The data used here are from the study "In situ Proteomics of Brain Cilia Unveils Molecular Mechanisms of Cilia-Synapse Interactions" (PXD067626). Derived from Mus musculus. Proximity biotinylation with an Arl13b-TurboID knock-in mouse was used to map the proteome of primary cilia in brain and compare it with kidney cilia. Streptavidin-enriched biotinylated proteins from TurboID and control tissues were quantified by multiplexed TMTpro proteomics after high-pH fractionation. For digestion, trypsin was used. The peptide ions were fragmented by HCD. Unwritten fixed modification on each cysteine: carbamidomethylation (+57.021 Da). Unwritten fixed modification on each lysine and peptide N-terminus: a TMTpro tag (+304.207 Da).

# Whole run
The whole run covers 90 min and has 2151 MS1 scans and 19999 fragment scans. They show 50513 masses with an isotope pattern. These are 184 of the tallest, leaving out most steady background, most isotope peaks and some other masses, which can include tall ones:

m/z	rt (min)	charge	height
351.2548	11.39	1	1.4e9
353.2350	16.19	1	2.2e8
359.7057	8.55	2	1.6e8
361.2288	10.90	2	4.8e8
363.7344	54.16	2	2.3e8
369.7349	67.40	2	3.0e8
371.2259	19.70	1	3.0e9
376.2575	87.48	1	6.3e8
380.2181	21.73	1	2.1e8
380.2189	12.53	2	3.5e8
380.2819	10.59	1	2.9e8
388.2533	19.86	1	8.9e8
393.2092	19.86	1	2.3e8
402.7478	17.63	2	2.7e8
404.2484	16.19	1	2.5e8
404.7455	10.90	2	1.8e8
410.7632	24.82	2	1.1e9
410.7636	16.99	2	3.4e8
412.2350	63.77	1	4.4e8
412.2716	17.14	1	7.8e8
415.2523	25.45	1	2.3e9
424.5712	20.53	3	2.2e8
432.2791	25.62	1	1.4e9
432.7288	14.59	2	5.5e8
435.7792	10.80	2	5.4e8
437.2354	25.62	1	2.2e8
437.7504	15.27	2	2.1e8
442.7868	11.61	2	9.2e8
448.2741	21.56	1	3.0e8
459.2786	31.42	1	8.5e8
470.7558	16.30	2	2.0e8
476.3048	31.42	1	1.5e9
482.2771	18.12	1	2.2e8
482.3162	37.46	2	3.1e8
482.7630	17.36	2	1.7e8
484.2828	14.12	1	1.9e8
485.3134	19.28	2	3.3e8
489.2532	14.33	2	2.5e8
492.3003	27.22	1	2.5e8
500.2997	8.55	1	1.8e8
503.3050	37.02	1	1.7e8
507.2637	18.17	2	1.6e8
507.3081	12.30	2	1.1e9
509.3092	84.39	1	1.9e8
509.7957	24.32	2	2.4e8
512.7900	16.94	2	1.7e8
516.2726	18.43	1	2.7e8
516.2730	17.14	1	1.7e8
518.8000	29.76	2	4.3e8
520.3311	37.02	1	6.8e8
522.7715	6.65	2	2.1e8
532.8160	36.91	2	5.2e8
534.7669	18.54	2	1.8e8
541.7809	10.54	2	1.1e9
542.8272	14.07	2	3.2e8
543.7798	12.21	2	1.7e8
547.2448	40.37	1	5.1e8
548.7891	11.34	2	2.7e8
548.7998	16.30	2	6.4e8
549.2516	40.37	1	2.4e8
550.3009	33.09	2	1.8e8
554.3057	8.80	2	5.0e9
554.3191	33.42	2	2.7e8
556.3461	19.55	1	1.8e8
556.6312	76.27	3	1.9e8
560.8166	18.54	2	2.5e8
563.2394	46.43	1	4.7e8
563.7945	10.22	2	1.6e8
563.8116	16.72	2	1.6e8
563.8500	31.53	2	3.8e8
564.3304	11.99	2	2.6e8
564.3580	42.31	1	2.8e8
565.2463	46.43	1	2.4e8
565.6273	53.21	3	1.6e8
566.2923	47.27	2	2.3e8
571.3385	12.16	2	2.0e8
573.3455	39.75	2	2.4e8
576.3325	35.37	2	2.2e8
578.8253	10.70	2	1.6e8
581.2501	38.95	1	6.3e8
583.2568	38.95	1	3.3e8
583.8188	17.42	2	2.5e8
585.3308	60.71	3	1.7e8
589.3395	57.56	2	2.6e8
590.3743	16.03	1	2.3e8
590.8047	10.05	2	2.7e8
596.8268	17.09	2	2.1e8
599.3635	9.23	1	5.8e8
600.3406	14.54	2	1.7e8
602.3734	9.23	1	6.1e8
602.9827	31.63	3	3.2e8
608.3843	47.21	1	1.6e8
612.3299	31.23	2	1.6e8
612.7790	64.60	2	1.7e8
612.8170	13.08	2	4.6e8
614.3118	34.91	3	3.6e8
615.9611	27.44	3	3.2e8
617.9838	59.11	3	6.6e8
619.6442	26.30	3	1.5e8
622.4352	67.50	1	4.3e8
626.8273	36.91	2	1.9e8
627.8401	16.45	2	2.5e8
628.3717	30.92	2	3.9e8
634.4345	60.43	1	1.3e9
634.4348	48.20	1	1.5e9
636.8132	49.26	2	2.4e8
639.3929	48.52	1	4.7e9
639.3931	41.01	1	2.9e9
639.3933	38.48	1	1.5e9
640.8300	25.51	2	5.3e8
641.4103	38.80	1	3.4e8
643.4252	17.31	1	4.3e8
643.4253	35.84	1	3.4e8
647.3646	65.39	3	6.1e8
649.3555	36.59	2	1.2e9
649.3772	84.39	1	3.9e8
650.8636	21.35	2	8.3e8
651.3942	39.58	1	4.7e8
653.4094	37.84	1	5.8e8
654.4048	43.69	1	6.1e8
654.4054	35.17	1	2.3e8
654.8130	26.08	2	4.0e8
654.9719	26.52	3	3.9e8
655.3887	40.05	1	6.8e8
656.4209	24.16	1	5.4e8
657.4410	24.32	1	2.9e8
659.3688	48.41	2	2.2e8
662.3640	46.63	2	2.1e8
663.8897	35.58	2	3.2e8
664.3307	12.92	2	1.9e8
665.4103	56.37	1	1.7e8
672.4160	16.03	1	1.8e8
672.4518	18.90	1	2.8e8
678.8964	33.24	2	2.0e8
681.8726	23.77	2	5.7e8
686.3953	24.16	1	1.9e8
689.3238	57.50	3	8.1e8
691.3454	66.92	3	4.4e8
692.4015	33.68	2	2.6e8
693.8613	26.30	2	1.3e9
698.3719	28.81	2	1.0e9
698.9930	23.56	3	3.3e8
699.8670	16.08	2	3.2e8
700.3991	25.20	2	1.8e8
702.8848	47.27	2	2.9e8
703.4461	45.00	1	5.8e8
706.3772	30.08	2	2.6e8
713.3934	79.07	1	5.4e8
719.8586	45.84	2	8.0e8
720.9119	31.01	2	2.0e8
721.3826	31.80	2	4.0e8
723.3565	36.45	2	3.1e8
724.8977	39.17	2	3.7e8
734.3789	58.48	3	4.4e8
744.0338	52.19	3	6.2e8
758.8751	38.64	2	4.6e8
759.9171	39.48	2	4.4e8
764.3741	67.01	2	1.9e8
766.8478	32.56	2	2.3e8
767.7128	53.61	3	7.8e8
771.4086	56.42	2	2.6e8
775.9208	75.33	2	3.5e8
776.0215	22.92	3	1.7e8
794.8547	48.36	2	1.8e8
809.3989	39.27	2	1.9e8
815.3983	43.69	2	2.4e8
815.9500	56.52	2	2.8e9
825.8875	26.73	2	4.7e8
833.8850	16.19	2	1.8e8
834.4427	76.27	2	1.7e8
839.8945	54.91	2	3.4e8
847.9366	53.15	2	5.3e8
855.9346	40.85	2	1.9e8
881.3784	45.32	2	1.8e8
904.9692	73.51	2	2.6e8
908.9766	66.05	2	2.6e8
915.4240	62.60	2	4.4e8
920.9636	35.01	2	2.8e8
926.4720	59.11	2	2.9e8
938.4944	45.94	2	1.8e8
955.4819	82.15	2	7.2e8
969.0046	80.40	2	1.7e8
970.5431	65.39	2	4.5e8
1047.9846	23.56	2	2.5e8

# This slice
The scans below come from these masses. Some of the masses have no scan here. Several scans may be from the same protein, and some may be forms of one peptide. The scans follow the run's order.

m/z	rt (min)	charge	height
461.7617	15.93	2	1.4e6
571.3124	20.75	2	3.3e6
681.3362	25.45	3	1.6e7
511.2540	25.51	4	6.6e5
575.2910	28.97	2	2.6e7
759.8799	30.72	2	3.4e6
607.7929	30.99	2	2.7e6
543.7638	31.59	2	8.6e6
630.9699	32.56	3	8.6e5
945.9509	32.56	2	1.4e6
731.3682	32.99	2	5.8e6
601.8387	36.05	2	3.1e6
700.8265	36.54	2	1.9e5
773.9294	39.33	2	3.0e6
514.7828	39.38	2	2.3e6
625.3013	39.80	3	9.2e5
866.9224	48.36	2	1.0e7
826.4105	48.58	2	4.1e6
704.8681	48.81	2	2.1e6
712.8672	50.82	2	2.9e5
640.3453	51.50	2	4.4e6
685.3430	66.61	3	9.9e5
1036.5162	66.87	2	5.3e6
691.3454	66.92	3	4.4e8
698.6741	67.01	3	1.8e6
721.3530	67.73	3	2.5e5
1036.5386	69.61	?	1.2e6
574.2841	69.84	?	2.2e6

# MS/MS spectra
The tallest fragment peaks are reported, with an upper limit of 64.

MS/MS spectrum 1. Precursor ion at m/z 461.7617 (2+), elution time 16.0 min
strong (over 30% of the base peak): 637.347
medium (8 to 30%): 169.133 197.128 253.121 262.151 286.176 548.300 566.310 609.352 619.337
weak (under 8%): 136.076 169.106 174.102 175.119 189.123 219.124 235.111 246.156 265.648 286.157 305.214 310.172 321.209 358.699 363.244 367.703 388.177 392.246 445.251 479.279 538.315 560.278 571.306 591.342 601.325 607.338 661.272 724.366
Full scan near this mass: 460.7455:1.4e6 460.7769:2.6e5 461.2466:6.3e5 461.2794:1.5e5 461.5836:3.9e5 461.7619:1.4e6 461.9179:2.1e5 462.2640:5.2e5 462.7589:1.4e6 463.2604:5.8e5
Proposed sequence: SSSAPVA
Est. probability: 0.95
Peak identities:
- 189.123: y2
- 286.176: y3
- 392.246: b1
- 479.279: b2
- 566.310: b3
- 637.347: b4
- 548.300: b3-H2O
- 619.337: b4-H2O
- 538.315: a3
- 609.352: a4
- 169.133: PV-CO internal
- 197.128: PV internal
- 305.214: cleaved tag

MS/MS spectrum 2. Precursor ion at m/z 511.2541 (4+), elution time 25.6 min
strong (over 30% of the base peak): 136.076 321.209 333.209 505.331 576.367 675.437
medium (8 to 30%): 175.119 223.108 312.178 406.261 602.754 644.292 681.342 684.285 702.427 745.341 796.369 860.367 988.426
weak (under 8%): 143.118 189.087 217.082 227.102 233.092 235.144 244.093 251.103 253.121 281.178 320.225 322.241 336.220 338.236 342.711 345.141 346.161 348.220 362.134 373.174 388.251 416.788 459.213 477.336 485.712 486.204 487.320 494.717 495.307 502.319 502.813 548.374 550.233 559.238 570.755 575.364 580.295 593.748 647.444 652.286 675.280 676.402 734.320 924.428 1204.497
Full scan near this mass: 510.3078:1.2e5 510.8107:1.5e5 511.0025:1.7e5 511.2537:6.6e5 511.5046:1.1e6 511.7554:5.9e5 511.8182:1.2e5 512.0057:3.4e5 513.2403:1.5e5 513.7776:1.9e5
Proposed sequence: TVAVYSEQDTGQM[+15.9949]HR
Est. probability: 0.99
Peak identities:
- 175.119: y1
- 312.178: y2
- 459.213: y3
- 644.292: y5
- 745.341: y6
- 373.174: y6²⁺
- 860.367: y7
- 988.426: y8
- 494.717: y8²⁺
- 559.238: y9²⁺
- 1204.497: y10
- 602.754: y10²⁺
- 684.285: y11²⁺
- 406.261: b1
- 505.331: b2
- 576.367: b3
- 675.437: b4
- 580.295: y5-CH4SO
- 681.342: y6-CH4SO
- 796.369: y7-CH4SO
- 924.428: y8-CH4SO
- 485.712: y8-H2O²⁺
- 486.204: y8-NH3²⁺
- 550.233: y9-H2O²⁺
- 570.755: y10-CH4SO²⁺
- 593.748: y10-H2O²⁺
- 652.286: y11-CH4SO²⁺
- 675.280: y11-H2O²⁺
- 487.320: b2-H2O
- 477.336: a2
- 548.374: a3
- 647.444: a4
- 189.087: SE-CO internal
- 217.082: SE internal
- 223.108: YS-CO internal
- 233.092: YS-H2O internal
- 244.093: QD internal
- 251.103: YS internal
- 345.141: SEQ internal
- 136.076: imm(Y)

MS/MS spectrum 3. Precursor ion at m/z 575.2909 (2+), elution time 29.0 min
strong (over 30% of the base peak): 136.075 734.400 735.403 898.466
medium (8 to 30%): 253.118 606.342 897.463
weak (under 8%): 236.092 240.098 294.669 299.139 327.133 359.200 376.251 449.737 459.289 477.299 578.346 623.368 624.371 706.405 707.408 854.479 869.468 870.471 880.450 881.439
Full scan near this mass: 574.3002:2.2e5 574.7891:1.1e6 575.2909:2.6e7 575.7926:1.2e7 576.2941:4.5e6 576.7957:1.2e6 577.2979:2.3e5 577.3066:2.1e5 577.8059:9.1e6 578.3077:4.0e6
Proposed sequence: ATEQYYA
Est. probability: 0.95
Peak identities:
- 253.118: y2
- 376.251: b1
- 477.299: b2
- 606.342: b3
- 734.400: b4
- 897.463: b5
- 459.289: b2-H2O
- 578.346: a3
- 706.405: a4
- 869.468: a5
- 299.139: YY-CO internal
- 327.133: YY internal
- 136.075: imm(Y)

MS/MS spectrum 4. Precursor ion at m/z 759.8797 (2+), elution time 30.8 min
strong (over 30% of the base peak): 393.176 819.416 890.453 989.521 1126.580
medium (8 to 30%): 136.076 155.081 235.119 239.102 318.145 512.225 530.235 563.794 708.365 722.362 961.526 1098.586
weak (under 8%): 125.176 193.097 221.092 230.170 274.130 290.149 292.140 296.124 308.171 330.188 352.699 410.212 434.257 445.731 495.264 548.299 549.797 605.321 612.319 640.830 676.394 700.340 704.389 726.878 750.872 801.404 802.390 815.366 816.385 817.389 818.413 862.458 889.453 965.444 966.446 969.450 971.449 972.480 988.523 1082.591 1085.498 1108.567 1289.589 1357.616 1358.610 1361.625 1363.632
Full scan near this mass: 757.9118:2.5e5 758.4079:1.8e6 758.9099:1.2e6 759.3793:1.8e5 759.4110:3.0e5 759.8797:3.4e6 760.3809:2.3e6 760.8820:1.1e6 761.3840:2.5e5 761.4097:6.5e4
Proposed sequence: ENGVDAVHPGYG
Est. probability: 0.99
Peak identities:
- 239.102: y2
- 296.124: y3
- 393.176: y4
- 530.235: y5
- 700.340: y7
- 815.366: y8
- 971.449: y10
- 1085.498: y11
- 434.257: b1
- 548.299: b2
- 605.321: b3
- 704.389: b4
- 819.416: b5
- 890.453: b6
- 989.521: b7
- 1126.580: b8
- 563.794: b8²⁺
- 612.319: b9²⁺
- 640.830: b10²⁺
- 722.362: b11²⁺
- 221.092: y2-H2O
- 801.404: b5-H2O
- 802.390: b5-NH3
- 1108.567: b8-H2O
- 676.394: a4
- 862.458: a6
- 961.526: a7
- 1098.586: a8
- 750.872: parent-H2O²⁺
- 155.081: PG internal
- 235.119: HP internal
- 292.140: HPG internal
- 308.171: AVH internal
- 318.145: PGY internal
- 136.076: imm(Y)

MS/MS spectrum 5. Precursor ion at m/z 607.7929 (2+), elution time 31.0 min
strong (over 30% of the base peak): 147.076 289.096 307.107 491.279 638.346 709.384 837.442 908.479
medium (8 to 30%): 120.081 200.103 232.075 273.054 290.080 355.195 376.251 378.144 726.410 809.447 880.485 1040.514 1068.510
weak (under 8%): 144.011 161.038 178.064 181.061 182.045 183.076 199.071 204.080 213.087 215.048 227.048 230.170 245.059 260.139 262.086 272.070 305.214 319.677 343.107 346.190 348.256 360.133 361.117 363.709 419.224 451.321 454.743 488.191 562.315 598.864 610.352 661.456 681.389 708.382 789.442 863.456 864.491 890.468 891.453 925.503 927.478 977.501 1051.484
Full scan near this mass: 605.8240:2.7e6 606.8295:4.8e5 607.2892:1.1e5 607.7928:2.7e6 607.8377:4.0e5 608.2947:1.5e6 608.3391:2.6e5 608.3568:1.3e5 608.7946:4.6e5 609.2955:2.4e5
Proposed sequence: ADFAQACQ
Est. probability: 0.99
Peak identities:
- 147.076: y1
- 307.107: y2
- 378.144: y3
- 376.251: b1
- 491.279: b2
- 638.346: b3
- 709.384: b4
- 837.442: b5
- 908.479: b6
- 1068.510: b7
- 289.096: y2-H2O
- 290.080: y2-NH3
- 360.133: y3-H2O
- 361.117: y3-NH3
- 488.191: y4-H2O
- 890.468: b6-H2O
- 891.453: b6-NH3
- 1051.484: b7-NH3
- 348.256: a1
- 610.352: a3
- 681.389: a4
- 809.447: a5
- 880.485: a6
- 1040.514: a7
- 200.103: AQ internal
- 204.080: AC-CO internal
- 232.075: AC internal
- 120.081: imm(F)
- 305.214: cleaved tag

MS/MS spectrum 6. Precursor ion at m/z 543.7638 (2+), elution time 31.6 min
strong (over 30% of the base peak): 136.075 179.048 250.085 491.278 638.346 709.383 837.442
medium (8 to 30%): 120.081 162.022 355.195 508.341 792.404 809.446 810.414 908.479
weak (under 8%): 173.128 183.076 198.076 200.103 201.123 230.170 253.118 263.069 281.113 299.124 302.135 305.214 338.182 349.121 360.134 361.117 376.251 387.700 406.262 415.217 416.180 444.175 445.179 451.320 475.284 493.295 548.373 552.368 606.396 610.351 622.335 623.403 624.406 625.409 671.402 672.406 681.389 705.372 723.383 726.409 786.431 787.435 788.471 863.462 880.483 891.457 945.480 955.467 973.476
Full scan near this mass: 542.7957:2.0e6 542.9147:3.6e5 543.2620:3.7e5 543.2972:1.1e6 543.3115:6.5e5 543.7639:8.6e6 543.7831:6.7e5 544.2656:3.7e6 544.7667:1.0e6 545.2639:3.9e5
Against scan 5, this peptide measures about 128.06 Da lighter. Shared peaks include that scan's b1, b2, b3, b4, b5 and b6. Moved by the same mass: scan 5's y2 to 179.048 (y1 here), y3 to 250.085 (y2 here).
Proposed sequence: ADFAQAC
Est. probability: 0.99
Peak identities:
- 179.048: y1
- 250.085: y2
- 376.251: b1
- 491.278: b2
- 638.346: b3
- 709.383: b4
- 837.442: b5
- 908.479: b6
- 360.134: y3-H2O
- 361.117: y3-NH3
- 891.457: b6-NH3
- 610.351: a3
- 681.389: a4
- 809.446: a5
- 880.483: a6
- 200.103: AQ internal
- 120.081: imm(F)
- 305.214: cleaved tag

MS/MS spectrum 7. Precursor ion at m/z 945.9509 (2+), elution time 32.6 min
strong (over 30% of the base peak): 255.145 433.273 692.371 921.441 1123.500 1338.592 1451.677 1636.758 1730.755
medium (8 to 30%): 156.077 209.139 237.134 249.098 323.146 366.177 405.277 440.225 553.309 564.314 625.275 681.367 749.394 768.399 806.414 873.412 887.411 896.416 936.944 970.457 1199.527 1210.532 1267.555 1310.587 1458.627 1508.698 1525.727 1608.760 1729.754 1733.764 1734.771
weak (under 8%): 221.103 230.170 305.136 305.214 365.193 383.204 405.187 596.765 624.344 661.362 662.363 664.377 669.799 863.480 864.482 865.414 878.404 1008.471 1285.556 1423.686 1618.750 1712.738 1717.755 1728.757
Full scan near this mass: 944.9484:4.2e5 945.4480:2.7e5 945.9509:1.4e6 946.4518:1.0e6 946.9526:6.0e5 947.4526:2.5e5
Proposed sequence: QMQGGDSDSGALGQHV
Est. probability: 0.99
Peak identities:
- 255.145: y2
- 383.204: y3
- 440.225: y4
- 553.309: y5
- 624.344: y6
- 681.367: y7
- 768.399: y8
- 970.457: y10
- 1199.527: y13
- 1458.627: y15
- 433.273: b1
- 564.314: b2
- 692.371: b3
- 749.394: b4
- 806.414: b5
- 921.441: b6
- 1008.471: b7
- 1123.500: b8
- 1210.532: b9
- 1267.555: b10
- 1338.592: b11
- 1451.677: b12
- 1508.698: b13
- 1636.758: b14
- 887.411: b15²⁺
- 237.134: y2-H2O
- 365.193: y3-H2O
- 366.177: y3-NH3
- 865.414: y9-H2O
- 1618.750: b14-H2O
- 878.404: b15-H2O²⁺
- 405.277: a1
- 664.377: a3
- 1423.686: a12
- 1608.760: a14
- 936.944: parent-H2O²⁺
- 323.146: GQH internal
- 305.214: cleaved tag

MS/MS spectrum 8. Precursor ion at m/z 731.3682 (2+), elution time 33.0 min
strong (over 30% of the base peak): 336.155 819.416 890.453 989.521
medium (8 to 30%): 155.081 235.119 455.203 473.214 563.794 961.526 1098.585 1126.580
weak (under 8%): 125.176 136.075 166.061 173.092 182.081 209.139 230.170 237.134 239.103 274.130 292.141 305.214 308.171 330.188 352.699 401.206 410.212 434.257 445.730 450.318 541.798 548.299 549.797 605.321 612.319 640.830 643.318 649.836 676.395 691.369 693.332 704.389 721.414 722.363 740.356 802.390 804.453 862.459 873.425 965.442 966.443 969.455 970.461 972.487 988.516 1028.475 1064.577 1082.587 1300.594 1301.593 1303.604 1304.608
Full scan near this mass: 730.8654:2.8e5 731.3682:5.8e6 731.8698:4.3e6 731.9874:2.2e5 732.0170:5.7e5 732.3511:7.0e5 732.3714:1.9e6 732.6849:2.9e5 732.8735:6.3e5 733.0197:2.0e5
Relative to scan 4, this peptide measures about 57.02 Da lighter. Recurring here: scan 4's b4, b5, b6, b7, b8, b8²⁺, b9²⁺ and b10²⁺. Moved by the same mass: scan 4's y2 to 182.081 (y1 here), y3 to 239.103 (y2 here), y4 to 336.155 (y3 here), y5 to 473.214 (y4 here), y7 to 643.318 (y6 here).
Proposed sequence: ENGVDAVHPGY
Est. probability: 0.99
Peak identities:
- 182.081: y1
- 239.103: y2
- 336.155: y3
- 473.214: y4
- 643.318: y6
- 1028.475: y10
- 434.257: b1
- 548.299: b2
- 605.321: b3
- 704.389: b4
- 819.416: b5
- 890.453: b6
- 989.521: b7
- 1126.580: b8
- 563.794: b8²⁺
- 612.319: b9²⁺
- 640.830: b10²⁺
- 455.203: y4-H2O
- 802.390: b5-NH3
- 873.425: b6-NH3
- 972.487: b7-NH3
- 676.395: a4
- 862.459: a6
- 961.526: a7
- 1098.585: a8
- 722.363: parent-H2O²⁺
- 155.081: PG internal
- 209.139: VH-CO internal
- 235.119: HP internal
- 237.134: VH internal
- 292.141: HPG internal
- 308.171: AVH internal
- 136.075: imm(Y)
- 305.214: cleaved tag

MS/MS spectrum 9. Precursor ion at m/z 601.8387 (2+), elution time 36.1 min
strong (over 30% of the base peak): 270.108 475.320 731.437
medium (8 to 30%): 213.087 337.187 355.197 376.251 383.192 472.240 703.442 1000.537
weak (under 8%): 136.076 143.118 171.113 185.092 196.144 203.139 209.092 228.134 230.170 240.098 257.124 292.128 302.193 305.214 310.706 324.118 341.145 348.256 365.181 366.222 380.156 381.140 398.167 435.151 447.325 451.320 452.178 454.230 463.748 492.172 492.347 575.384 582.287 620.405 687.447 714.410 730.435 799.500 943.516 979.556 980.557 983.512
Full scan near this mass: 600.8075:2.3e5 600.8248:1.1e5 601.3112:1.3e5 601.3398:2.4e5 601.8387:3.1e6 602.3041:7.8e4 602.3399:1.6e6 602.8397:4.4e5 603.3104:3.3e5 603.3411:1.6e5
Proposed sequence: AVQQPDGLA
Est. probability: 0.98
Peak identities:
- 203.139: y2
- 472.240: y5
- 376.251: b1
- 475.320: b2
- 731.437: b4
- 943.516: b6
- 1000.537: b7
- 454.230: y5-H2O
- 582.287: y6-H2O
- 714.410: b4-NH3
- 983.512: b7-NH3
- 348.256: a1
- 447.325: a2
- 575.384: a3
- 703.442: a4
- 143.118: GL-CO internal
- 171.113: GL internal
- 185.092: PD-CO internal
- 213.087: PD internal
- 228.134: VQ internal
- 257.124: QQ internal
- 270.108: PDG internal
- 341.145: QPD internal
- 383.192: PDGL internal
- 398.167: QPDG internal
- 305.214: cleaved tag

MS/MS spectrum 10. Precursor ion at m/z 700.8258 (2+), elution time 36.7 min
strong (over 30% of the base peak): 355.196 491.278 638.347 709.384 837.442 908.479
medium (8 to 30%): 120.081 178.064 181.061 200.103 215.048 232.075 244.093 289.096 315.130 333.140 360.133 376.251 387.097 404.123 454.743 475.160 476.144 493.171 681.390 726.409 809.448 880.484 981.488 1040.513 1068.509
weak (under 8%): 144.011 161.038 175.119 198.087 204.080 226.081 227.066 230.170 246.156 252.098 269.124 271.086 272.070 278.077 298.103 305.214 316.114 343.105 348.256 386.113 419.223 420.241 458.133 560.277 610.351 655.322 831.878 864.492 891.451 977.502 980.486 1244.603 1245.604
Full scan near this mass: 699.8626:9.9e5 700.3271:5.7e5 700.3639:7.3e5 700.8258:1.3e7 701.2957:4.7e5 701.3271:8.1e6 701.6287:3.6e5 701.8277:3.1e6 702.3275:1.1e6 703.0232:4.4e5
Against scan 5, the neutral mass is about 186.07 Da heavier. Shared peaks include scan 5's b1, b2, b3, b4, b5, b6 and b7. Shifted by that mass: that scan's y1 to 333.140 (y3 here), y2 to 493.171 (y4 here).
Proposed sequence: ADFAQACQDA
Est. probability: 0.99
Peak identities:
- 333.140: y3
- 493.171: y4
- 376.251: b1
- 491.278: b2
- 638.347: b3
- 709.384: b4
- 837.442: b5
- 908.479: b6
- 1068.509: b7
- 315.130: y3-H2O
- 316.114: y3-NH3
- 475.160: y4-H2O
- 476.144: y4-NH3
- 891.451: b6-NH3
- 348.256: a1
- 610.351: a3
- 681.390: a4
- 809.448: a5
- 880.484: a6
- 1040.513: a7
- 200.103: AQ internal
- 204.080: AC-CO internal
- 232.075: AC internal
- 244.093: QD internal
- 289.096: CQ internal
- 360.133: QAC internal
- 404.123: CQD internal
- 120.081: imm(F)
- 305.214: cleaved tag

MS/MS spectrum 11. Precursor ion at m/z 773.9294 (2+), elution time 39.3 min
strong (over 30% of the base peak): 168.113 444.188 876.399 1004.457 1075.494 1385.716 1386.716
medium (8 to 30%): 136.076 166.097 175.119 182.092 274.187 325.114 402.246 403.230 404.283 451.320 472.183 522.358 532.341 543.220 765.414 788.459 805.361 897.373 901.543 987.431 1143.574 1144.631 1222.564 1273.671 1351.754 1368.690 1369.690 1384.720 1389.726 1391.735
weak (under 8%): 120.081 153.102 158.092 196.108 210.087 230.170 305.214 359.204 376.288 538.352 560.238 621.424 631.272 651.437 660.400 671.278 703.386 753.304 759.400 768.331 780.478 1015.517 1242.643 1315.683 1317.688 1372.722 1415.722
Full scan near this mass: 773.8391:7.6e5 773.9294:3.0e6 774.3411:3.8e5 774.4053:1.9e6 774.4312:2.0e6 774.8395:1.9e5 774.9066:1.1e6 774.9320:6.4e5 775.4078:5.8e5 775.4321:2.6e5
Proposed sequence: VQQQLQDEVR
Est. probability: 0.99
Peak identities:
- 175.119: y1
- 274.187: y2
- 403.230: y3
- 759.400: y6
- 1015.517: y8
- 1143.574: y9
- 404.283: b1
- 532.341: b2
- 660.400: b3
- 788.459: b4
- 901.543: b5
- 1144.631: b7
- 1273.671: b8
- 158.092: y1-NH3
- 376.288: a1
- 765.414: parent-NH3²⁺
- 305.214: cleaved tag

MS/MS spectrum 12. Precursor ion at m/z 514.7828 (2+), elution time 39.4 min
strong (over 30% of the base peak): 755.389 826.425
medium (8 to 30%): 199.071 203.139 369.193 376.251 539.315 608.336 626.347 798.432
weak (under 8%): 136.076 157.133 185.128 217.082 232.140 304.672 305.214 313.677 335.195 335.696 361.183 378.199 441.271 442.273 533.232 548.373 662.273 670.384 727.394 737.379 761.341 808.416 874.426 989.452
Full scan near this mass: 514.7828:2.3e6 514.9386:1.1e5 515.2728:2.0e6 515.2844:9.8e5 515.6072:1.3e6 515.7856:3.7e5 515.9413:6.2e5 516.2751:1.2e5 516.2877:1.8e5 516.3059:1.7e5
Proposed sequence: AYSEALA
Est. probability: 0.98
Peak identities:
- 203.139: y2
- 376.251: b1
- 539.315: b2
- 626.347: b3
- 755.389: b4
- 826.425: b5
- 185.128: y2-H2O
- 608.336: b3-H2O
- 737.379: b4-H2O
- 808.416: b5-H2O
- 727.394: a4
- 798.432: a5
- 199.071: SE-H2O internal
- 217.082: SE internal
- 136.076: imm(Y)
- 305.214: cleaved tag

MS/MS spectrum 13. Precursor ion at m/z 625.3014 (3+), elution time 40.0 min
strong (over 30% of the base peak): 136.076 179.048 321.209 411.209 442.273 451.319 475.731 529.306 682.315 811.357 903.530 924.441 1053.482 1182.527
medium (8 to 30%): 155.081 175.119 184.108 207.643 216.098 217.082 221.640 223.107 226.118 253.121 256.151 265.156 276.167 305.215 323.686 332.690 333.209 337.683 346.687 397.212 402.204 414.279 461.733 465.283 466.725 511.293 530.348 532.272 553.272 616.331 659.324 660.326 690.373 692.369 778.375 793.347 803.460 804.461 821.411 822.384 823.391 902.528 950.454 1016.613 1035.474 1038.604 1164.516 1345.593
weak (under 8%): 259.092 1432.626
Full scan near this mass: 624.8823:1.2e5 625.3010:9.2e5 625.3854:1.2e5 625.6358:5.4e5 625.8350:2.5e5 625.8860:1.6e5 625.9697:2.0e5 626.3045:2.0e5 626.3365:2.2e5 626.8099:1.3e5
Proposed sequence: HSYEELEENYTR
Est. probability: 0.99
Peak identities:
- 175.119: y1
- 276.167: y2
- 553.272: y4
- 682.315: y5
- 811.357: y6
- 924.441: y7
- 1053.482: y8
- 1182.527: y9
- 1345.593: y10
- 1432.626: y11
- 442.273: b1
- 221.640: b1²⁺
- 529.306: b2
- 265.156: b2²⁺
- 692.369: b3
- 346.687: b3²⁺
- 821.411: b4
- 411.209: b4²⁺
- 950.454: b5
- 475.731: b5²⁺
- 532.272: b6²⁺
- 793.347: y6-H2O
- 1035.474: y8-H2O
- 1164.516: y9-H2O
- 511.293: b2-H2O
- 256.151: b2-H2O²⁺
- 337.683: b3-H2O²⁺
- 402.204: b4-H2O²⁺
- 466.725: b5-H2O²⁺
- 414.279: a1
- 259.092: EE internal
- 136.076: imm(Y)
- 305.215: cleaved tag

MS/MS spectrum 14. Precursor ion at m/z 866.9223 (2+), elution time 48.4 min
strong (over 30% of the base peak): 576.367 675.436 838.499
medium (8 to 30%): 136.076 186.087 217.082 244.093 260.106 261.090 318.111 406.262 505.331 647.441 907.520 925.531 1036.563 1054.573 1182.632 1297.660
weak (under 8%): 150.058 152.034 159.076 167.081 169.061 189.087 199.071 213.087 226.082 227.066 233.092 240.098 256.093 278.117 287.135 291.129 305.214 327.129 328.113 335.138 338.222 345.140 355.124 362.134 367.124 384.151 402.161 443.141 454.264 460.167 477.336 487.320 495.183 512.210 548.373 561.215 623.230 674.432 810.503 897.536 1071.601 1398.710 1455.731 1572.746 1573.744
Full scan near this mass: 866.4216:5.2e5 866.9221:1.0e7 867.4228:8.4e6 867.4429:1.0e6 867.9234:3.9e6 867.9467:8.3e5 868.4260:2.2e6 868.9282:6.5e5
Compared with scan 2, the neutral mass is about 309.16 Da lighter. Recurring here: scan 2's b1, b2, b3 and b4. Moved by the same mass: that scan's y3 to 150.058 (y1 here), y5 to 335.138 (y3 here).
Proposed sequence: TVAVYSEQDTGQM
Est. probability: 0.99
Peak identities:
- 150.058: y1
- 278.117: y2
- 335.138: y3
- 406.262: b1
- 505.331: b2
- 576.367: b3
- 675.436: b4
- 838.499: b5
- 925.531: b6
- 1054.573: b7
- 1182.632: b8
- 1297.660: b9
- 1398.710: b10
- 1455.731: b11
- 260.106: y2-H2O
- 261.090: y2-NH3
- 318.111: y3-NH3
- 487.320: b2-H2O
- 907.520: b6-H2O
- 1036.563: b7-H2O
- 477.336: a2
- 548.373: a3
- 647.441: a4
- 810.503: a5
- 897.536: a6
- 159.076: TG internal
- 186.087: GQ internal
- 189.087: SE-CO internal
- 199.071: SE-H2O internal
- 217.082: SE internal
- 244.093: QD internal
- 287.135: TGQ internal
- 327.129: SEQ-H2O internal
- 345.140: SEQ internal
- 402.161: QDTG internal
- 460.167: SEQD internal
- 136.076: imm(Y)
- 305.214: cleaved tag

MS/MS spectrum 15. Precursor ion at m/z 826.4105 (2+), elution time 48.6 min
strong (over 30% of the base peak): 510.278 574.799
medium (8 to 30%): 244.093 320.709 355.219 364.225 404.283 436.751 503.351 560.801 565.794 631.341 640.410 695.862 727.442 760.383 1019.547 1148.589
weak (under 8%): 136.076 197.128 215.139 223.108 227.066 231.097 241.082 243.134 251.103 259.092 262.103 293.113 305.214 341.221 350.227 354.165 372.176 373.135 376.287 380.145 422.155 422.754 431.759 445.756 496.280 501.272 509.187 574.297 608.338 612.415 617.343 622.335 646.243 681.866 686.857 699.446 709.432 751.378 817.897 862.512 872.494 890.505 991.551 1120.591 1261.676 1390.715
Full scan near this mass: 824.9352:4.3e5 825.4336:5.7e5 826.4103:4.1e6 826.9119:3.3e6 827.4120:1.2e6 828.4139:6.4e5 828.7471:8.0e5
Proposed sequence: VVHSYEELEEN
Est. probability: 0.99
Peak identities:
- 262.103: y2
- 404.283: b1
- 503.351: b2
- 640.410: b3
- 727.442: b4
- 890.505: b5
- 445.756: b5²⁺
- 1019.547: b6
- 510.278: b6²⁺
- 1148.589: b7
- 574.799: b7²⁺
- 1261.676: b8
- 631.341: b8²⁺
- 1390.715: b9
- 695.862: b9²⁺
- 760.383: b10²⁺
- 244.093: y2-H2O
- 373.135: y3-H2O
- 709.432: b4-H2O
- 872.494: b5-H2O
- 436.751: b5-H2O²⁺
- 501.272: b6-H2O²⁺
- 565.794: b7-H2O²⁺
- 622.335: b8-H2O²⁺
- 686.857: b9-H2O²⁺
- 751.378: b10-H2O²⁺
- 376.287: a1
- 612.415: a3
- 699.446: a4
- 862.512: a5
- 991.551: a6
- 1120.591: a7
- 817.897: parent-NH3²⁺
- 215.139: EL-CO internal
- 223.108: SY-CO internal
- 231.097: EE-CO internal
- 241.082: EE-H2O internal
- 243.134: EL internal
- 251.103: SY internal
- 259.092: EE internal
- 293.113: YE internal
- 354.165: EEL-H2O internal
- 372.176: EEL internal
- 380.145: SYE internal
- 422.155: YEE internal
- 509.187: SYEE internal
- 136.076: imm(Y)
- 305.214: cleaved tag

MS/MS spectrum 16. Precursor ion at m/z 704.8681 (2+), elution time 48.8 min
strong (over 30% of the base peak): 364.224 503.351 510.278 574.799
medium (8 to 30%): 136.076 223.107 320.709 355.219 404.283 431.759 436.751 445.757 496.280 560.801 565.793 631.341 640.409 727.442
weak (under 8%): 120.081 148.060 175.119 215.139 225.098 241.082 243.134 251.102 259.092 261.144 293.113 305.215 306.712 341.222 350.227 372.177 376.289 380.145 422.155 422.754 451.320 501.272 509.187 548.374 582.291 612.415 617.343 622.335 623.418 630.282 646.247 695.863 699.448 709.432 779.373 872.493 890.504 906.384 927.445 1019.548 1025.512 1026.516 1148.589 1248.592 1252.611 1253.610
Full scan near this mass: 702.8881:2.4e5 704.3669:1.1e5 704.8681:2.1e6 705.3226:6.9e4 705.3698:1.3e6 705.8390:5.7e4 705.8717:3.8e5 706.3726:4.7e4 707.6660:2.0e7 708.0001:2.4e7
Compared with scan 15, this peptide measures about 243.08 Da lighter. The peaks in common include scan 15's b4, b5, b5²⁺, b6, b6²⁺, b7, b7²⁺ and b8²⁺.
Proposed sequence: VVHSYEELE
Est. probability: 0.99
Peak identities:
- 148.060: y1
- 261.144: y2
- 906.384: y7
- 404.283: b1
- 503.351: b2
- 640.409: b3
- 727.442: b4
- 364.224: b4²⁺
- 890.504: b5
- 445.757: b5²⁺
- 1019.548: b6
- 510.278: b6²⁺
- 1148.589: b7
- 574.799: b7²⁺
- 631.341: b8²⁺
- 243.134: y2-H2O
- 372.177: y3-H2O
- 709.432: b4-H2O
- 355.219: b4-H2O²⁺
- 872.493: b5-H2O
- 436.751: b5-H2O²⁺
- 501.272: b6-H2O²⁺
- 565.793: b7-H2O²⁺
- 622.335: b8-H2O²⁺
- 376.289: a1
- 612.415: a3
- 699.448: a4
- 695.863: parent-H2O²⁺
- 223.107: SY-CO internal
- 225.098: HS internal
- 241.082: EE-H2O internal
- 251.102: SY internal
- 259.092: EE internal
- 293.113: YE internal
- 380.145: SYE internal
- 422.155: YEE internal
- 509.187: SYEE internal
- 136.076: imm(Y)
- 305.215: cleaved tag

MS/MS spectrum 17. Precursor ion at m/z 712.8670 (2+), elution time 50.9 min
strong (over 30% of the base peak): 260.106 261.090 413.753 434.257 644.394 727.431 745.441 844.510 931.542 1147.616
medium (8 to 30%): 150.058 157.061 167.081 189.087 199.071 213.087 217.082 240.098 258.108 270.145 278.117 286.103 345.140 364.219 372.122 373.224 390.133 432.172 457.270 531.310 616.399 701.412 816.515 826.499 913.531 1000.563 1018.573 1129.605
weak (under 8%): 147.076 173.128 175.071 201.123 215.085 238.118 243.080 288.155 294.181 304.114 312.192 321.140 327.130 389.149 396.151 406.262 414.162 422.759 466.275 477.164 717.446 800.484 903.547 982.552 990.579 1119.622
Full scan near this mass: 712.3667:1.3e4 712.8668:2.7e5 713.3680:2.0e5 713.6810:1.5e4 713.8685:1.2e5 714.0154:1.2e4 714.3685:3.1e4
Proposed sequence: EPITVSSEQM
Est. probability: 0.99
Peak identities:
- 150.058: y1
- 278.117: y2
- 434.257: b1
- 531.310: b2
- 644.394: b3
- 745.441: b4
- 844.510: b5
- 931.542: b6
- 1018.573: b7
- 1147.616: b8
- 260.106: y2-H2O
- 261.090: y2-NH3
- 389.149: y3-H2O
- 390.133: y3-NH3
- 477.164: y4-NH3
- 727.431: b4-H2O
- 826.499: b5-H2O
- 913.531: b6-H2O
- 1000.563: b7-H2O
- 1129.605: b8-H2O
- 406.262: a1
- 616.399: a3
- 717.446: a4
- 816.515: a5
- 903.547: a6
- 990.579: a7
- 1119.622: a8
- 147.076: SS-CO internal
- 157.061: SS-H2O internal
- 173.128: TV-CO internal
- 175.071: SS internal
- 189.087: SE-CO internal
- 199.071: SE-H2O internal
- 201.123: TV internal
- 217.082: SE internal
- 240.098: EQ-H2O internal
- 258.108: EQ internal
- 270.145: TVS-H2O internal
- 286.103: SSE-H2O internal
- 288.155: TVS internal
- 294.181: PIT-H2O internal
- 304.114: SSE internal
- 312.192: PIT internal
- 327.130: SEQ-H2O internal
- 345.140: SEQ internal
- 432.172: SSEQ internal

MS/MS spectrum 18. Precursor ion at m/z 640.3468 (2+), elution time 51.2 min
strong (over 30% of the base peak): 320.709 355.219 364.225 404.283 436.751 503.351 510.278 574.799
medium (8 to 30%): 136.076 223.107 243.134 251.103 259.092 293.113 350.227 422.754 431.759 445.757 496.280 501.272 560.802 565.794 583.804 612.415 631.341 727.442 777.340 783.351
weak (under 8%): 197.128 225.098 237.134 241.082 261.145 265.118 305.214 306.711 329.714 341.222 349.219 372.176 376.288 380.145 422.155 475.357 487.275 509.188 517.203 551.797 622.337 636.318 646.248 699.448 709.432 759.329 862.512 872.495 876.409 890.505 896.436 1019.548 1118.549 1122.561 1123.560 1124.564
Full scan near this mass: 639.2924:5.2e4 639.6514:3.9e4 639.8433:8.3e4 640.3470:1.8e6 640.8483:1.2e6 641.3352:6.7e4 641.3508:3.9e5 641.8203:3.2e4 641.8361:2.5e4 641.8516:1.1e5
Relative to scan 16, the neutral mass is about 129.04 Da lighter. Shared peaks include scan 16's b2, b4, b4²⁺, b5, b5²⁺, b6, b6²⁺ and b7²⁺. Moved by the same mass: scan 16's y7 to 777.340 (y6 here).
Proposed sequence: VVHSYEEL
Est. probability: 0.99
Peak identities:
- 261.145: y2
- 777.340: y6
- 876.409: y7
- 404.283: b1
- 503.351: b2
- 727.442: b4
- 364.225: b4²⁺
- 890.505: b5
- 445.757: b5²⁺
- 1019.548: b6
- 510.278: b6²⁺
- 574.799: b7²⁺
- 243.134: y2-H2O
- 372.176: y3-H2O
- 759.329: y6-H2O
- 709.432: b4-H2O
- 355.219: b4-H2O²⁺
- 872.495: b5-H2O
- 436.751: b5-H2O²⁺
- 501.272: b6-H2O²⁺
- 565.794: b7-H2O²⁺
- 376.288: a1
- 475.357: a2
- 612.415: a3
- 699.448: a4
- 862.512: a5
- 631.341: parent-H2O²⁺
- 223.107: SY-CO internal
- 225.098: HS internal
- 237.134: VH internal
- 241.082: EE-H2O internal
- 251.103: SY internal
- 259.092: EE internal
- 265.118: YE-CO internal
- 293.113: YE internal
- 380.145: SYE internal
- 422.155: YEE internal
- 509.188: SYEE internal
- 517.203: HSYE internal
- 136.076: imm(Y)
- 305.214: cleaved tag

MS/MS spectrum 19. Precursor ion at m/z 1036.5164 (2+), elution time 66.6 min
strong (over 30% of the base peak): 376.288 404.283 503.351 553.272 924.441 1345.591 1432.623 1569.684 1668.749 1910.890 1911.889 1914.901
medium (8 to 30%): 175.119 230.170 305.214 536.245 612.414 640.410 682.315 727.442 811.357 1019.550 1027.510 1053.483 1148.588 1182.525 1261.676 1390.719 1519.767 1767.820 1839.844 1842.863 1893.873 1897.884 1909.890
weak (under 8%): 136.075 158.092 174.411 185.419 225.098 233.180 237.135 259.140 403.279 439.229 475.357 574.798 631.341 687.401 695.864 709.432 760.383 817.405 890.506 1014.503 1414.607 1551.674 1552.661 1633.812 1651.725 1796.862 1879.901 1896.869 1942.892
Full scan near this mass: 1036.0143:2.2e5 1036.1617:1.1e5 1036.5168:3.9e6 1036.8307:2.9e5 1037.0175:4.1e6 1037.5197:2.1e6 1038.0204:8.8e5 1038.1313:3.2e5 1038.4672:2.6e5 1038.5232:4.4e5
Against scan 13, the neutral mass is about 198.14 Da heavier. Recurring here: scan 13's y4, y5, y6, y7, y8, y9, y10 and y11. Moved by the same mass: scan 13's b1 to 640.410 (b3 here), b2 to 727.442 (b4 here), b3 to 890.506 (b5 here), b4 to 1019.550 (b6 here), b5 to 1148.588 (b7 here).
Proposed sequence: VVHSYEELEENYTR
Est. probability: 0.99
Peak identities:
- 175.119: y1
- 439.229: y3
- 553.272: y4
- 682.315: y5
- 811.357: y6
- 924.441: y7
- 1053.483: y8
- 1182.525: y9
- 1345.591: y10
- 1432.623: y11
- 1569.684: y12
- 1668.749: y13
- 404.283: b1
- 503.351: b2
- 640.410: b3
- 727.442: b4
- 890.506: b5
- 1019.550: b6
- 1148.588: b7
- 574.798: b7²⁺
- 1261.676: b8
- 631.341: b8²⁺
- 1390.719: b9
- 695.864: b9²⁺
- 1519.767: b10
- 760.383: b10²⁺
- 1633.812: b11
- 817.405: b11²⁺
- 1796.862: b12
- 158.092: y1-NH3
- 259.140: y2-NH3
- 536.245: y4-NH3
- 1414.607: y11-H2O
- 1551.674: y12-H2O
- 1552.661: y12-NH3
- 1651.725: y13-NH3
- 709.432: b4-H2O
- 1879.901: b13-H2O
- 376.288: a1
- 475.357: a2
- 612.414: a3
- 1027.510: parent-H2O²⁺
- 225.098: HS internal
- 237.135: VH internal
- 136.075: imm(Y)
- 305.214: cleaved tag

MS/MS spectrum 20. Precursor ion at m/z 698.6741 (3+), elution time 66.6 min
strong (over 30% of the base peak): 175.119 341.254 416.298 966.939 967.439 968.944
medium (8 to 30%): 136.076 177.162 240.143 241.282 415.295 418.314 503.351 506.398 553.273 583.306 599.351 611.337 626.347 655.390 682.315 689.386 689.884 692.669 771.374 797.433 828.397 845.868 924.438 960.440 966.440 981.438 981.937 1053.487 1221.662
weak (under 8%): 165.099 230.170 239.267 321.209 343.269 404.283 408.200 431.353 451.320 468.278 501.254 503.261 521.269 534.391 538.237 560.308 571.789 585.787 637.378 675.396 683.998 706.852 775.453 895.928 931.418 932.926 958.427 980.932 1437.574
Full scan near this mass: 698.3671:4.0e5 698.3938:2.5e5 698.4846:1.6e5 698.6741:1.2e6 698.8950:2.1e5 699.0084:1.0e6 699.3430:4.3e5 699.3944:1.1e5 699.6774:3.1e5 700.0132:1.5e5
Compared with scan 19, this peptide measures about 21.98 Da heavier. Shared peaks include that scan's b1, b2, y1, y4, y5 and y7. Shifted by that mass, divided by the ion's charge: that scan's b7²⁺ to 585.787, b9²⁺ to 706.852, b10²⁺ to 771.374, b11²⁺ to 828.397.
Proposed sequence: VVHSYEELEENYTR and a sodium ion in place of a proton (+21.982 Da), position not fixed by the fragments
Est. probability: 0.90
Peak identities:
- 175.119: y1
- 553.273: y4
- 682.315: y5
- 924.438: y7
- 538.237: y8²⁺
- 845.868: y13²⁺
- 404.283: b1
- 503.351: b2
- 585.787: b7²⁺
- 706.852: b9²⁺
- 771.374: b10²⁺
- 828.397: b11²⁺
- 1437.574: y11-NH3
- 692.669: parent-H2O³⁺
- 136.076: imm(Y)

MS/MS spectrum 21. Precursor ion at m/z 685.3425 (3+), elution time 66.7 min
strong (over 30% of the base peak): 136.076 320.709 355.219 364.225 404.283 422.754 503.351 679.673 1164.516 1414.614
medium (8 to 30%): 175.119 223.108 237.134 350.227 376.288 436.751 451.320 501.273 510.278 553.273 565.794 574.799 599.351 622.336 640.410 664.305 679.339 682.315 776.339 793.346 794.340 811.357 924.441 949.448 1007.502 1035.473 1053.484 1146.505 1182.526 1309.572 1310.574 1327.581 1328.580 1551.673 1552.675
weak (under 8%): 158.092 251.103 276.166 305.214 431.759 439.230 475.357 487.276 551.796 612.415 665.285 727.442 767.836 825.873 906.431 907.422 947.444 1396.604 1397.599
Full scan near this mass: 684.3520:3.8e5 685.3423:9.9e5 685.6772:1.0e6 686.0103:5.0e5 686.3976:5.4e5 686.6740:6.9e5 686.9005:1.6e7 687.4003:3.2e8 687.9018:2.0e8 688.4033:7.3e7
Relative to scan 19, the neutral mass is about 18.01 Da lighter. Shared peaks include that scan's b4, y1, y3, y4, y5, y6, y7 and y8. Moved by the same mass, divided by the ion's charge: scan 19's b7²⁺ to 565.794, b8²⁺ to 622.336, y9 to 1164.516, y10 to 1327.581, y11 to 1414.614.
Proposed sequence: VVHSYE[-18.0106]ELEENYTR
Est. probability: 0.60
Lower-ranked matches: VVHS[-18.0106]YEELEENYTR, 0.10; VVHSYEE[-18.0106]LEENYTR, 0.05
The site of the modification is ambiguous.
Peak identities (best match):
- 175.119: y1
- 276.166: y2
- 439.230: y3
- 553.273: y4
- 682.315: y5
- 811.357: y6
- 924.441: y7
- 1053.484: y8
- 1164.516: y9
- 1327.581: y10
- 1414.614: y11
- 1551.673: y12
- 776.339: y12²⁺
- 825.873: y13²⁺
- 404.283: b1
- 503.351: b2
- 640.410: b3
- 320.709: b3²⁺
- 727.442: b4
- 364.225: b4²⁺
- 501.273: b6²⁺
- 565.794: b7²⁺
- 622.336: b8²⁺
- 158.092: y1-NH3
- 665.285: y5-NH3
- 793.346: y6-H2O
- 906.431: y7-H2O
- 907.422: y7-NH3
- 1035.473: y8-H2O
- 1146.505: y9-H2O
- 1309.572: y10-H2O
- 1396.604: y11-H2O
- 355.219: b4-H2O²⁺
- 436.751: b5-H2O²⁺
- 376.288: a1
- 475.357: a2
- 612.415: a3
- 679.339: parent-H2O³⁺
- 679.673: parent-NH3³⁺
- 223.108: SY-CO internal
- 237.134: VH internal
- 251.103: SY internal
- 136.076: imm(Y)
- 305.214: cleaved tag
- 1310.574: y10-H2O 13C
- 1328.580: y10 13C
- 1397.599: y11-H2O 13C
- 1552.675: y12 13C

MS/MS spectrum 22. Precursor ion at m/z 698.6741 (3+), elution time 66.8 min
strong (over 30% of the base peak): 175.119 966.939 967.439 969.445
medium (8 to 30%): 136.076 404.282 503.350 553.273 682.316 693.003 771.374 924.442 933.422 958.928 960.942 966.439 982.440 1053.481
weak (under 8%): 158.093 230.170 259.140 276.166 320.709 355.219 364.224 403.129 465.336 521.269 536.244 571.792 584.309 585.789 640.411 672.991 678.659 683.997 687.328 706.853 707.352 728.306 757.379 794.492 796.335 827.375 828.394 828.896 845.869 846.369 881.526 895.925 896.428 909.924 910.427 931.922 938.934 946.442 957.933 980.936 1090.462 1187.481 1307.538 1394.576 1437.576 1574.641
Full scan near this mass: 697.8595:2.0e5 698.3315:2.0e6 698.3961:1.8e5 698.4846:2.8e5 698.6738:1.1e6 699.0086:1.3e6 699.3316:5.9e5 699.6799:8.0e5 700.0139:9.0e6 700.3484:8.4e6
The same neutral mass and time as scan 20, whose b7²⁺, b9²⁺, b10²⁺, b11²⁺, y4, y5, y7 and y13²⁺ are here too. So this is probably the same peptide, though this scan can't settle it alone.
Proposed sequence: not identified

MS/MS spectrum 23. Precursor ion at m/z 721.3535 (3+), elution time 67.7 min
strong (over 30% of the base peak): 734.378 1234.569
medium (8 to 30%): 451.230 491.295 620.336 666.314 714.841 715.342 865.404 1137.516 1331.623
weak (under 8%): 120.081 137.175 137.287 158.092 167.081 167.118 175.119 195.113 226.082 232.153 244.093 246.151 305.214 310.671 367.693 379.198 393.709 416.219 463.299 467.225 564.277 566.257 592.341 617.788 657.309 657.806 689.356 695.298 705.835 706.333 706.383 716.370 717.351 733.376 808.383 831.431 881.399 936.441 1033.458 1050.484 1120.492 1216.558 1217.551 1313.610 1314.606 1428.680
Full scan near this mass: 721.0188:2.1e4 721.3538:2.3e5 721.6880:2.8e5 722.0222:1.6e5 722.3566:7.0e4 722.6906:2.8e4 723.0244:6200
Proposed sequence: WENPPPSNAGLEDFER
Est. probability: 0.99
Peak identities:
- 175.119: y1
- 451.230: y3
- 566.257: y4
- 695.298: y5
- 808.383: y6
- 865.404: y7
- 936.441: y8
- 1050.484: y9
- 1137.516: y10
- 1234.569: y11
- 617.788: y11²⁺
- 1331.623: y12
- 666.314: y12²⁺
- 1428.680: y13
- 714.841: y13²⁺
- 491.295: b1
- 620.336: b2
- 734.378: b3
- 831.431: b4
- 158.092: y1-NH3
- 1033.458: y9-NH3
- 1120.492: y10-NH3
- 1216.558: y11-H2O
- 1217.551: y11-NH3
- 1313.610: y12-H2O
- 1314.606: y12-NH3
- 657.309: y12-H2O²⁺
- 657.806: y12-NH3²⁺
- 705.835: y13-H2O²⁺
- 706.333: y13-NH3²⁺
- 716.370: b3-H2O
- 717.351: b3-NH3
- 463.299: a1
- 592.341: a2
- 706.383: a3
- 167.118: PP-CO internal
- 195.113: PP internal
- 226.082: EN-H2O internal
- 244.093: EN internal
- 379.198: PPPS internal
- 467.225: PPSNA internal
- 564.277: PPPSNA internal
- 120.081: imm(F)
- 305.214: cleaved tag
- 715.342: y13²⁺ 13C

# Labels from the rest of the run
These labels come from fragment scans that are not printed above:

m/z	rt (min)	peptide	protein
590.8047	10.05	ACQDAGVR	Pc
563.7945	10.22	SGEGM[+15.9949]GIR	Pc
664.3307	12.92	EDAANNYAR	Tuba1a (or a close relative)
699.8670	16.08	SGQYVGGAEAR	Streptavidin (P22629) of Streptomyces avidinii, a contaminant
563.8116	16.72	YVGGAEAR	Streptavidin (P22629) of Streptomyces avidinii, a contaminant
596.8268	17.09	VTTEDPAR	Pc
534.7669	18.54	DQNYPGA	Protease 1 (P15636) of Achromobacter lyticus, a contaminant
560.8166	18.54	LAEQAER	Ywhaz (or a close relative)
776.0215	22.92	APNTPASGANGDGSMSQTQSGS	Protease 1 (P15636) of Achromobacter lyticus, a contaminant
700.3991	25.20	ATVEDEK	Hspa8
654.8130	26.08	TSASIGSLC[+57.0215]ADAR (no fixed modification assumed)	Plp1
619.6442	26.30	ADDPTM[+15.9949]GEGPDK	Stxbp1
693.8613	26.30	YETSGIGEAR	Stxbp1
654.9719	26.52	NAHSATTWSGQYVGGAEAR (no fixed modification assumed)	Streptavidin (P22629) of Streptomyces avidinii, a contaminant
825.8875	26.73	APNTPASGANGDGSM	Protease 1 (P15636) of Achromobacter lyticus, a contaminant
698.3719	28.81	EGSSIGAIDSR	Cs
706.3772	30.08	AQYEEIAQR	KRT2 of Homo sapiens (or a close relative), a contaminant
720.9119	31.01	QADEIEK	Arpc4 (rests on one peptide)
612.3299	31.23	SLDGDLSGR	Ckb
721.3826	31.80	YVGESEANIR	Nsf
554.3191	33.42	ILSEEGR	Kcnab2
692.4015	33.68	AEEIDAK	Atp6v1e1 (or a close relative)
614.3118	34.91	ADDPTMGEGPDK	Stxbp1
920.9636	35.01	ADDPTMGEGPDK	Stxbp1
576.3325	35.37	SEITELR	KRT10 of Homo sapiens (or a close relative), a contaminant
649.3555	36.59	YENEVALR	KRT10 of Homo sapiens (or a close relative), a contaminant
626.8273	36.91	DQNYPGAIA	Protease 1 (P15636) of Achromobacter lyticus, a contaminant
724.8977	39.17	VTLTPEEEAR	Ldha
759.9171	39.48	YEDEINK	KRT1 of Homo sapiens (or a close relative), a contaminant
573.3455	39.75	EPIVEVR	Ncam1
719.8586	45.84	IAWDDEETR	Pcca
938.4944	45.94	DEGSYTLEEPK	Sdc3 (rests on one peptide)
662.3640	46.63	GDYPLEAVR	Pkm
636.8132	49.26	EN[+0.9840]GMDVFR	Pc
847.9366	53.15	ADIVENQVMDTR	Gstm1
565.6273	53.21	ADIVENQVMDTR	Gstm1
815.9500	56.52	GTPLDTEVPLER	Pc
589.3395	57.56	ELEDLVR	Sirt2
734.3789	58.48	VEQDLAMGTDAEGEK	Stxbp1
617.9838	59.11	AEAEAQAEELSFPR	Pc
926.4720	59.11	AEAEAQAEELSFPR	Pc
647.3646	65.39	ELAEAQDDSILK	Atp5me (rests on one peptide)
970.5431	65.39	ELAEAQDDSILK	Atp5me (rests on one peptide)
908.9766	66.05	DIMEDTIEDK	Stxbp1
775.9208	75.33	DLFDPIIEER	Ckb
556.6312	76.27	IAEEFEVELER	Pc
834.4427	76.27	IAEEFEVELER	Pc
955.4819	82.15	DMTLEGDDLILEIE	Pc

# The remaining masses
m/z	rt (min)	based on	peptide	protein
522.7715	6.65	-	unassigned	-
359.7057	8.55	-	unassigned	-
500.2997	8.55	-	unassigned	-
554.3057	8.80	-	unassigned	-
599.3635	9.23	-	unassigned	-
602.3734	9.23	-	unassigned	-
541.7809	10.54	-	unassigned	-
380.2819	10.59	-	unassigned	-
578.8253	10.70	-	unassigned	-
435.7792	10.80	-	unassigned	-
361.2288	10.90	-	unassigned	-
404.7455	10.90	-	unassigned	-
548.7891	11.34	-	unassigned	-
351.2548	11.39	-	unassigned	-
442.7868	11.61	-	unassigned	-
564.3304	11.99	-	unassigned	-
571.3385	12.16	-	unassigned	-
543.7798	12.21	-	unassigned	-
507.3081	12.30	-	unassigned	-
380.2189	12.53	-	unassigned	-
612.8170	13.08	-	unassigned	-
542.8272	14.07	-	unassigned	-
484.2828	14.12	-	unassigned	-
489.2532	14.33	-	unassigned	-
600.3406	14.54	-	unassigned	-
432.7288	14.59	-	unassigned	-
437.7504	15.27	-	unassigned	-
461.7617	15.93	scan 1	SSSAPVA	Pc
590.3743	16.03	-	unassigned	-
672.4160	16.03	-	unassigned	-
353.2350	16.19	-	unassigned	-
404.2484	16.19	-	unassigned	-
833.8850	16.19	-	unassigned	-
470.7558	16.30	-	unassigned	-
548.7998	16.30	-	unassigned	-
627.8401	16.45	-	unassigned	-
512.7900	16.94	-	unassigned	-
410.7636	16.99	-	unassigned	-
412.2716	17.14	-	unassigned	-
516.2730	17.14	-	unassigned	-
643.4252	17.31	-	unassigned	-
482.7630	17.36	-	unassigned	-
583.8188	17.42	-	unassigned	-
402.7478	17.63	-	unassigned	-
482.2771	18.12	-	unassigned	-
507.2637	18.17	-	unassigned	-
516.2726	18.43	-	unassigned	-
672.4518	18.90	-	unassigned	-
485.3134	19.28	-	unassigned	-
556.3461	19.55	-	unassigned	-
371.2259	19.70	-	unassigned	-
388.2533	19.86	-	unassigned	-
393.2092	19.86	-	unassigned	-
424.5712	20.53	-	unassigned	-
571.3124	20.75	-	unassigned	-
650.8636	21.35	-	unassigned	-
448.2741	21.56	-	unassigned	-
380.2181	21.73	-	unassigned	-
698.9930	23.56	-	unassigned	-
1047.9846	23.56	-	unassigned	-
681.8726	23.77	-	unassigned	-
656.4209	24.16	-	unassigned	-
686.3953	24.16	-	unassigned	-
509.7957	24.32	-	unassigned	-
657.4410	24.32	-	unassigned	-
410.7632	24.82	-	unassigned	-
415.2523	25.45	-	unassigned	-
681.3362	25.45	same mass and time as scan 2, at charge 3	TVAVYSEQDTGQM[+15.9949]HR	Pc
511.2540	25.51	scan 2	TVAVYSEQDTGQM[+15.9949]HR	Pc
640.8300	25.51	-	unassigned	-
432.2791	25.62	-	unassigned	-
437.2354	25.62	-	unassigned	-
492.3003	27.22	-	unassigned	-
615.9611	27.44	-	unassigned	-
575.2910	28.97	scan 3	ATEQYYA	Prkacb
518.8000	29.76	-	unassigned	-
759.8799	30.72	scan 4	ENGVDAVHPGYG	Pc
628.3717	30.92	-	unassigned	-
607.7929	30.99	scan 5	ADFAQACQ	Pc
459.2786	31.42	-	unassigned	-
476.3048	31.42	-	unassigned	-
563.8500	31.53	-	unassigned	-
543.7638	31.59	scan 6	ADFAQAC	Pc
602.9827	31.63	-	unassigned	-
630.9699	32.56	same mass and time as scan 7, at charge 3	QMQGGDSDSGALGQHV	Septin2
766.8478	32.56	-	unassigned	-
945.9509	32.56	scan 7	QMQGGDSDSGALGQHV	Septin2
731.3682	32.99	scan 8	ENGVDAVHPGY	Pc
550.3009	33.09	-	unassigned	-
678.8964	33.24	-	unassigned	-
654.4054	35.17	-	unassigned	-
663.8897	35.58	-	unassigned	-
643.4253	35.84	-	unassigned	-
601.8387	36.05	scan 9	AVQQPDGLA	Ca2
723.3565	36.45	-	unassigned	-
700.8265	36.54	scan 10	ADFAQACQDA	Pc
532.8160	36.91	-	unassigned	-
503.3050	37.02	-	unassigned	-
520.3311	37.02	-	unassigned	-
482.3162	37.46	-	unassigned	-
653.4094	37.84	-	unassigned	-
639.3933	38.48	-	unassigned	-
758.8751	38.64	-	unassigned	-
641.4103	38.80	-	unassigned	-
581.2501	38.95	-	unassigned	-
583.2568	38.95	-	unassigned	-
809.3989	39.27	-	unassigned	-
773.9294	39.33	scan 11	VQQQLQDEVR	Mad1l1
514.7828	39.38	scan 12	AYSEALA	Pc (or a close relative)
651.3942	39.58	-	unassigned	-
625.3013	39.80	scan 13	HSYEELEENYTR	Pc
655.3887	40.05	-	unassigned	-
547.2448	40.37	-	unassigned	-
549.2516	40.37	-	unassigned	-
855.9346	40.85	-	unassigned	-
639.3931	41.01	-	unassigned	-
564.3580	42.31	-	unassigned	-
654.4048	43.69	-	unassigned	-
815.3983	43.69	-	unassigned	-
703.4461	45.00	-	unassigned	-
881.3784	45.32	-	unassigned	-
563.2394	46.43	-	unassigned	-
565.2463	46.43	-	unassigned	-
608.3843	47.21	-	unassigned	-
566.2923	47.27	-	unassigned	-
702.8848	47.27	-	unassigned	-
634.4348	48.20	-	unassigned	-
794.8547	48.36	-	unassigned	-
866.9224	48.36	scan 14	TVAVYSEQDTGQM	Pc
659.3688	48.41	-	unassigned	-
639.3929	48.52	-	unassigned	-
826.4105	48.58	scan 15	VVHSYEELEEN	Pc
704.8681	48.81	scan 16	VVHSYEELE	Pc
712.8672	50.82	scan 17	EPITVSSEQM	Ca2
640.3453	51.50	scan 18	VVHSYEEL	Pc
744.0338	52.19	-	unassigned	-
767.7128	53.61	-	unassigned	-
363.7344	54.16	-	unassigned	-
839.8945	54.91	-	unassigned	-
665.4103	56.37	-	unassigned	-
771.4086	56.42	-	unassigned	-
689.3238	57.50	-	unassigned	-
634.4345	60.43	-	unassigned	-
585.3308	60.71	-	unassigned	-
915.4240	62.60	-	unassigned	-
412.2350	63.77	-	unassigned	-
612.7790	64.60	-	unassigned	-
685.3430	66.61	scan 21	VVHSYE[-18.0106]ELEENYTR (uncertain)	Pc, if the peptide is right
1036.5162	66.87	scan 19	VVHSYEELEENYTR	Pc
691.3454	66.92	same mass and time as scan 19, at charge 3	VVHSYEELEENYTR	Pc
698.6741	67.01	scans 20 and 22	VVHSYEELEENYTR with a sodium ion in place of a proton (+21.982 Da) (unlocalised)	Pc
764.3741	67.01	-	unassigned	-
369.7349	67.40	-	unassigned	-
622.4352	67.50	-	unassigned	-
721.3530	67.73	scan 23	WENPPPSNAGLEDFER	Prkacb
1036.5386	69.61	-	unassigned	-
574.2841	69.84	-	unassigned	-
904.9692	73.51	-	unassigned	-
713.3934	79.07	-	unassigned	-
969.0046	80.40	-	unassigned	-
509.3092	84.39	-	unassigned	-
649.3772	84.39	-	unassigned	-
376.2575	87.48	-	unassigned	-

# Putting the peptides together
- Scans 1, 2, 4, 5, 6, 8, 10, 12, 13, 14, 15, 16, 18, 19 and 20: 14 peptides of Pyruvate carboxylase, mitochondrial (Pc, Q05920). These scans cover residues 19-25, 63-77, 108-119, 125-134 and 206-226 of its 1178 residues. 1 of the peptides could also come from a close relative. Scan 21 may belong here too.
- Scans 3 and 23: 2 peptides of cAMP-dependent protein kinase catalytic subunit beta (Prkacb, P68181). These scans cover residues 31-46 and 65-71 of its 351 residues.
- Scans 9 and 17: 2 peptides of Carbonic anhydrase 2 (Ca2, P00920). These scans cover residues 133-141 and 213-222 of its 260 residues.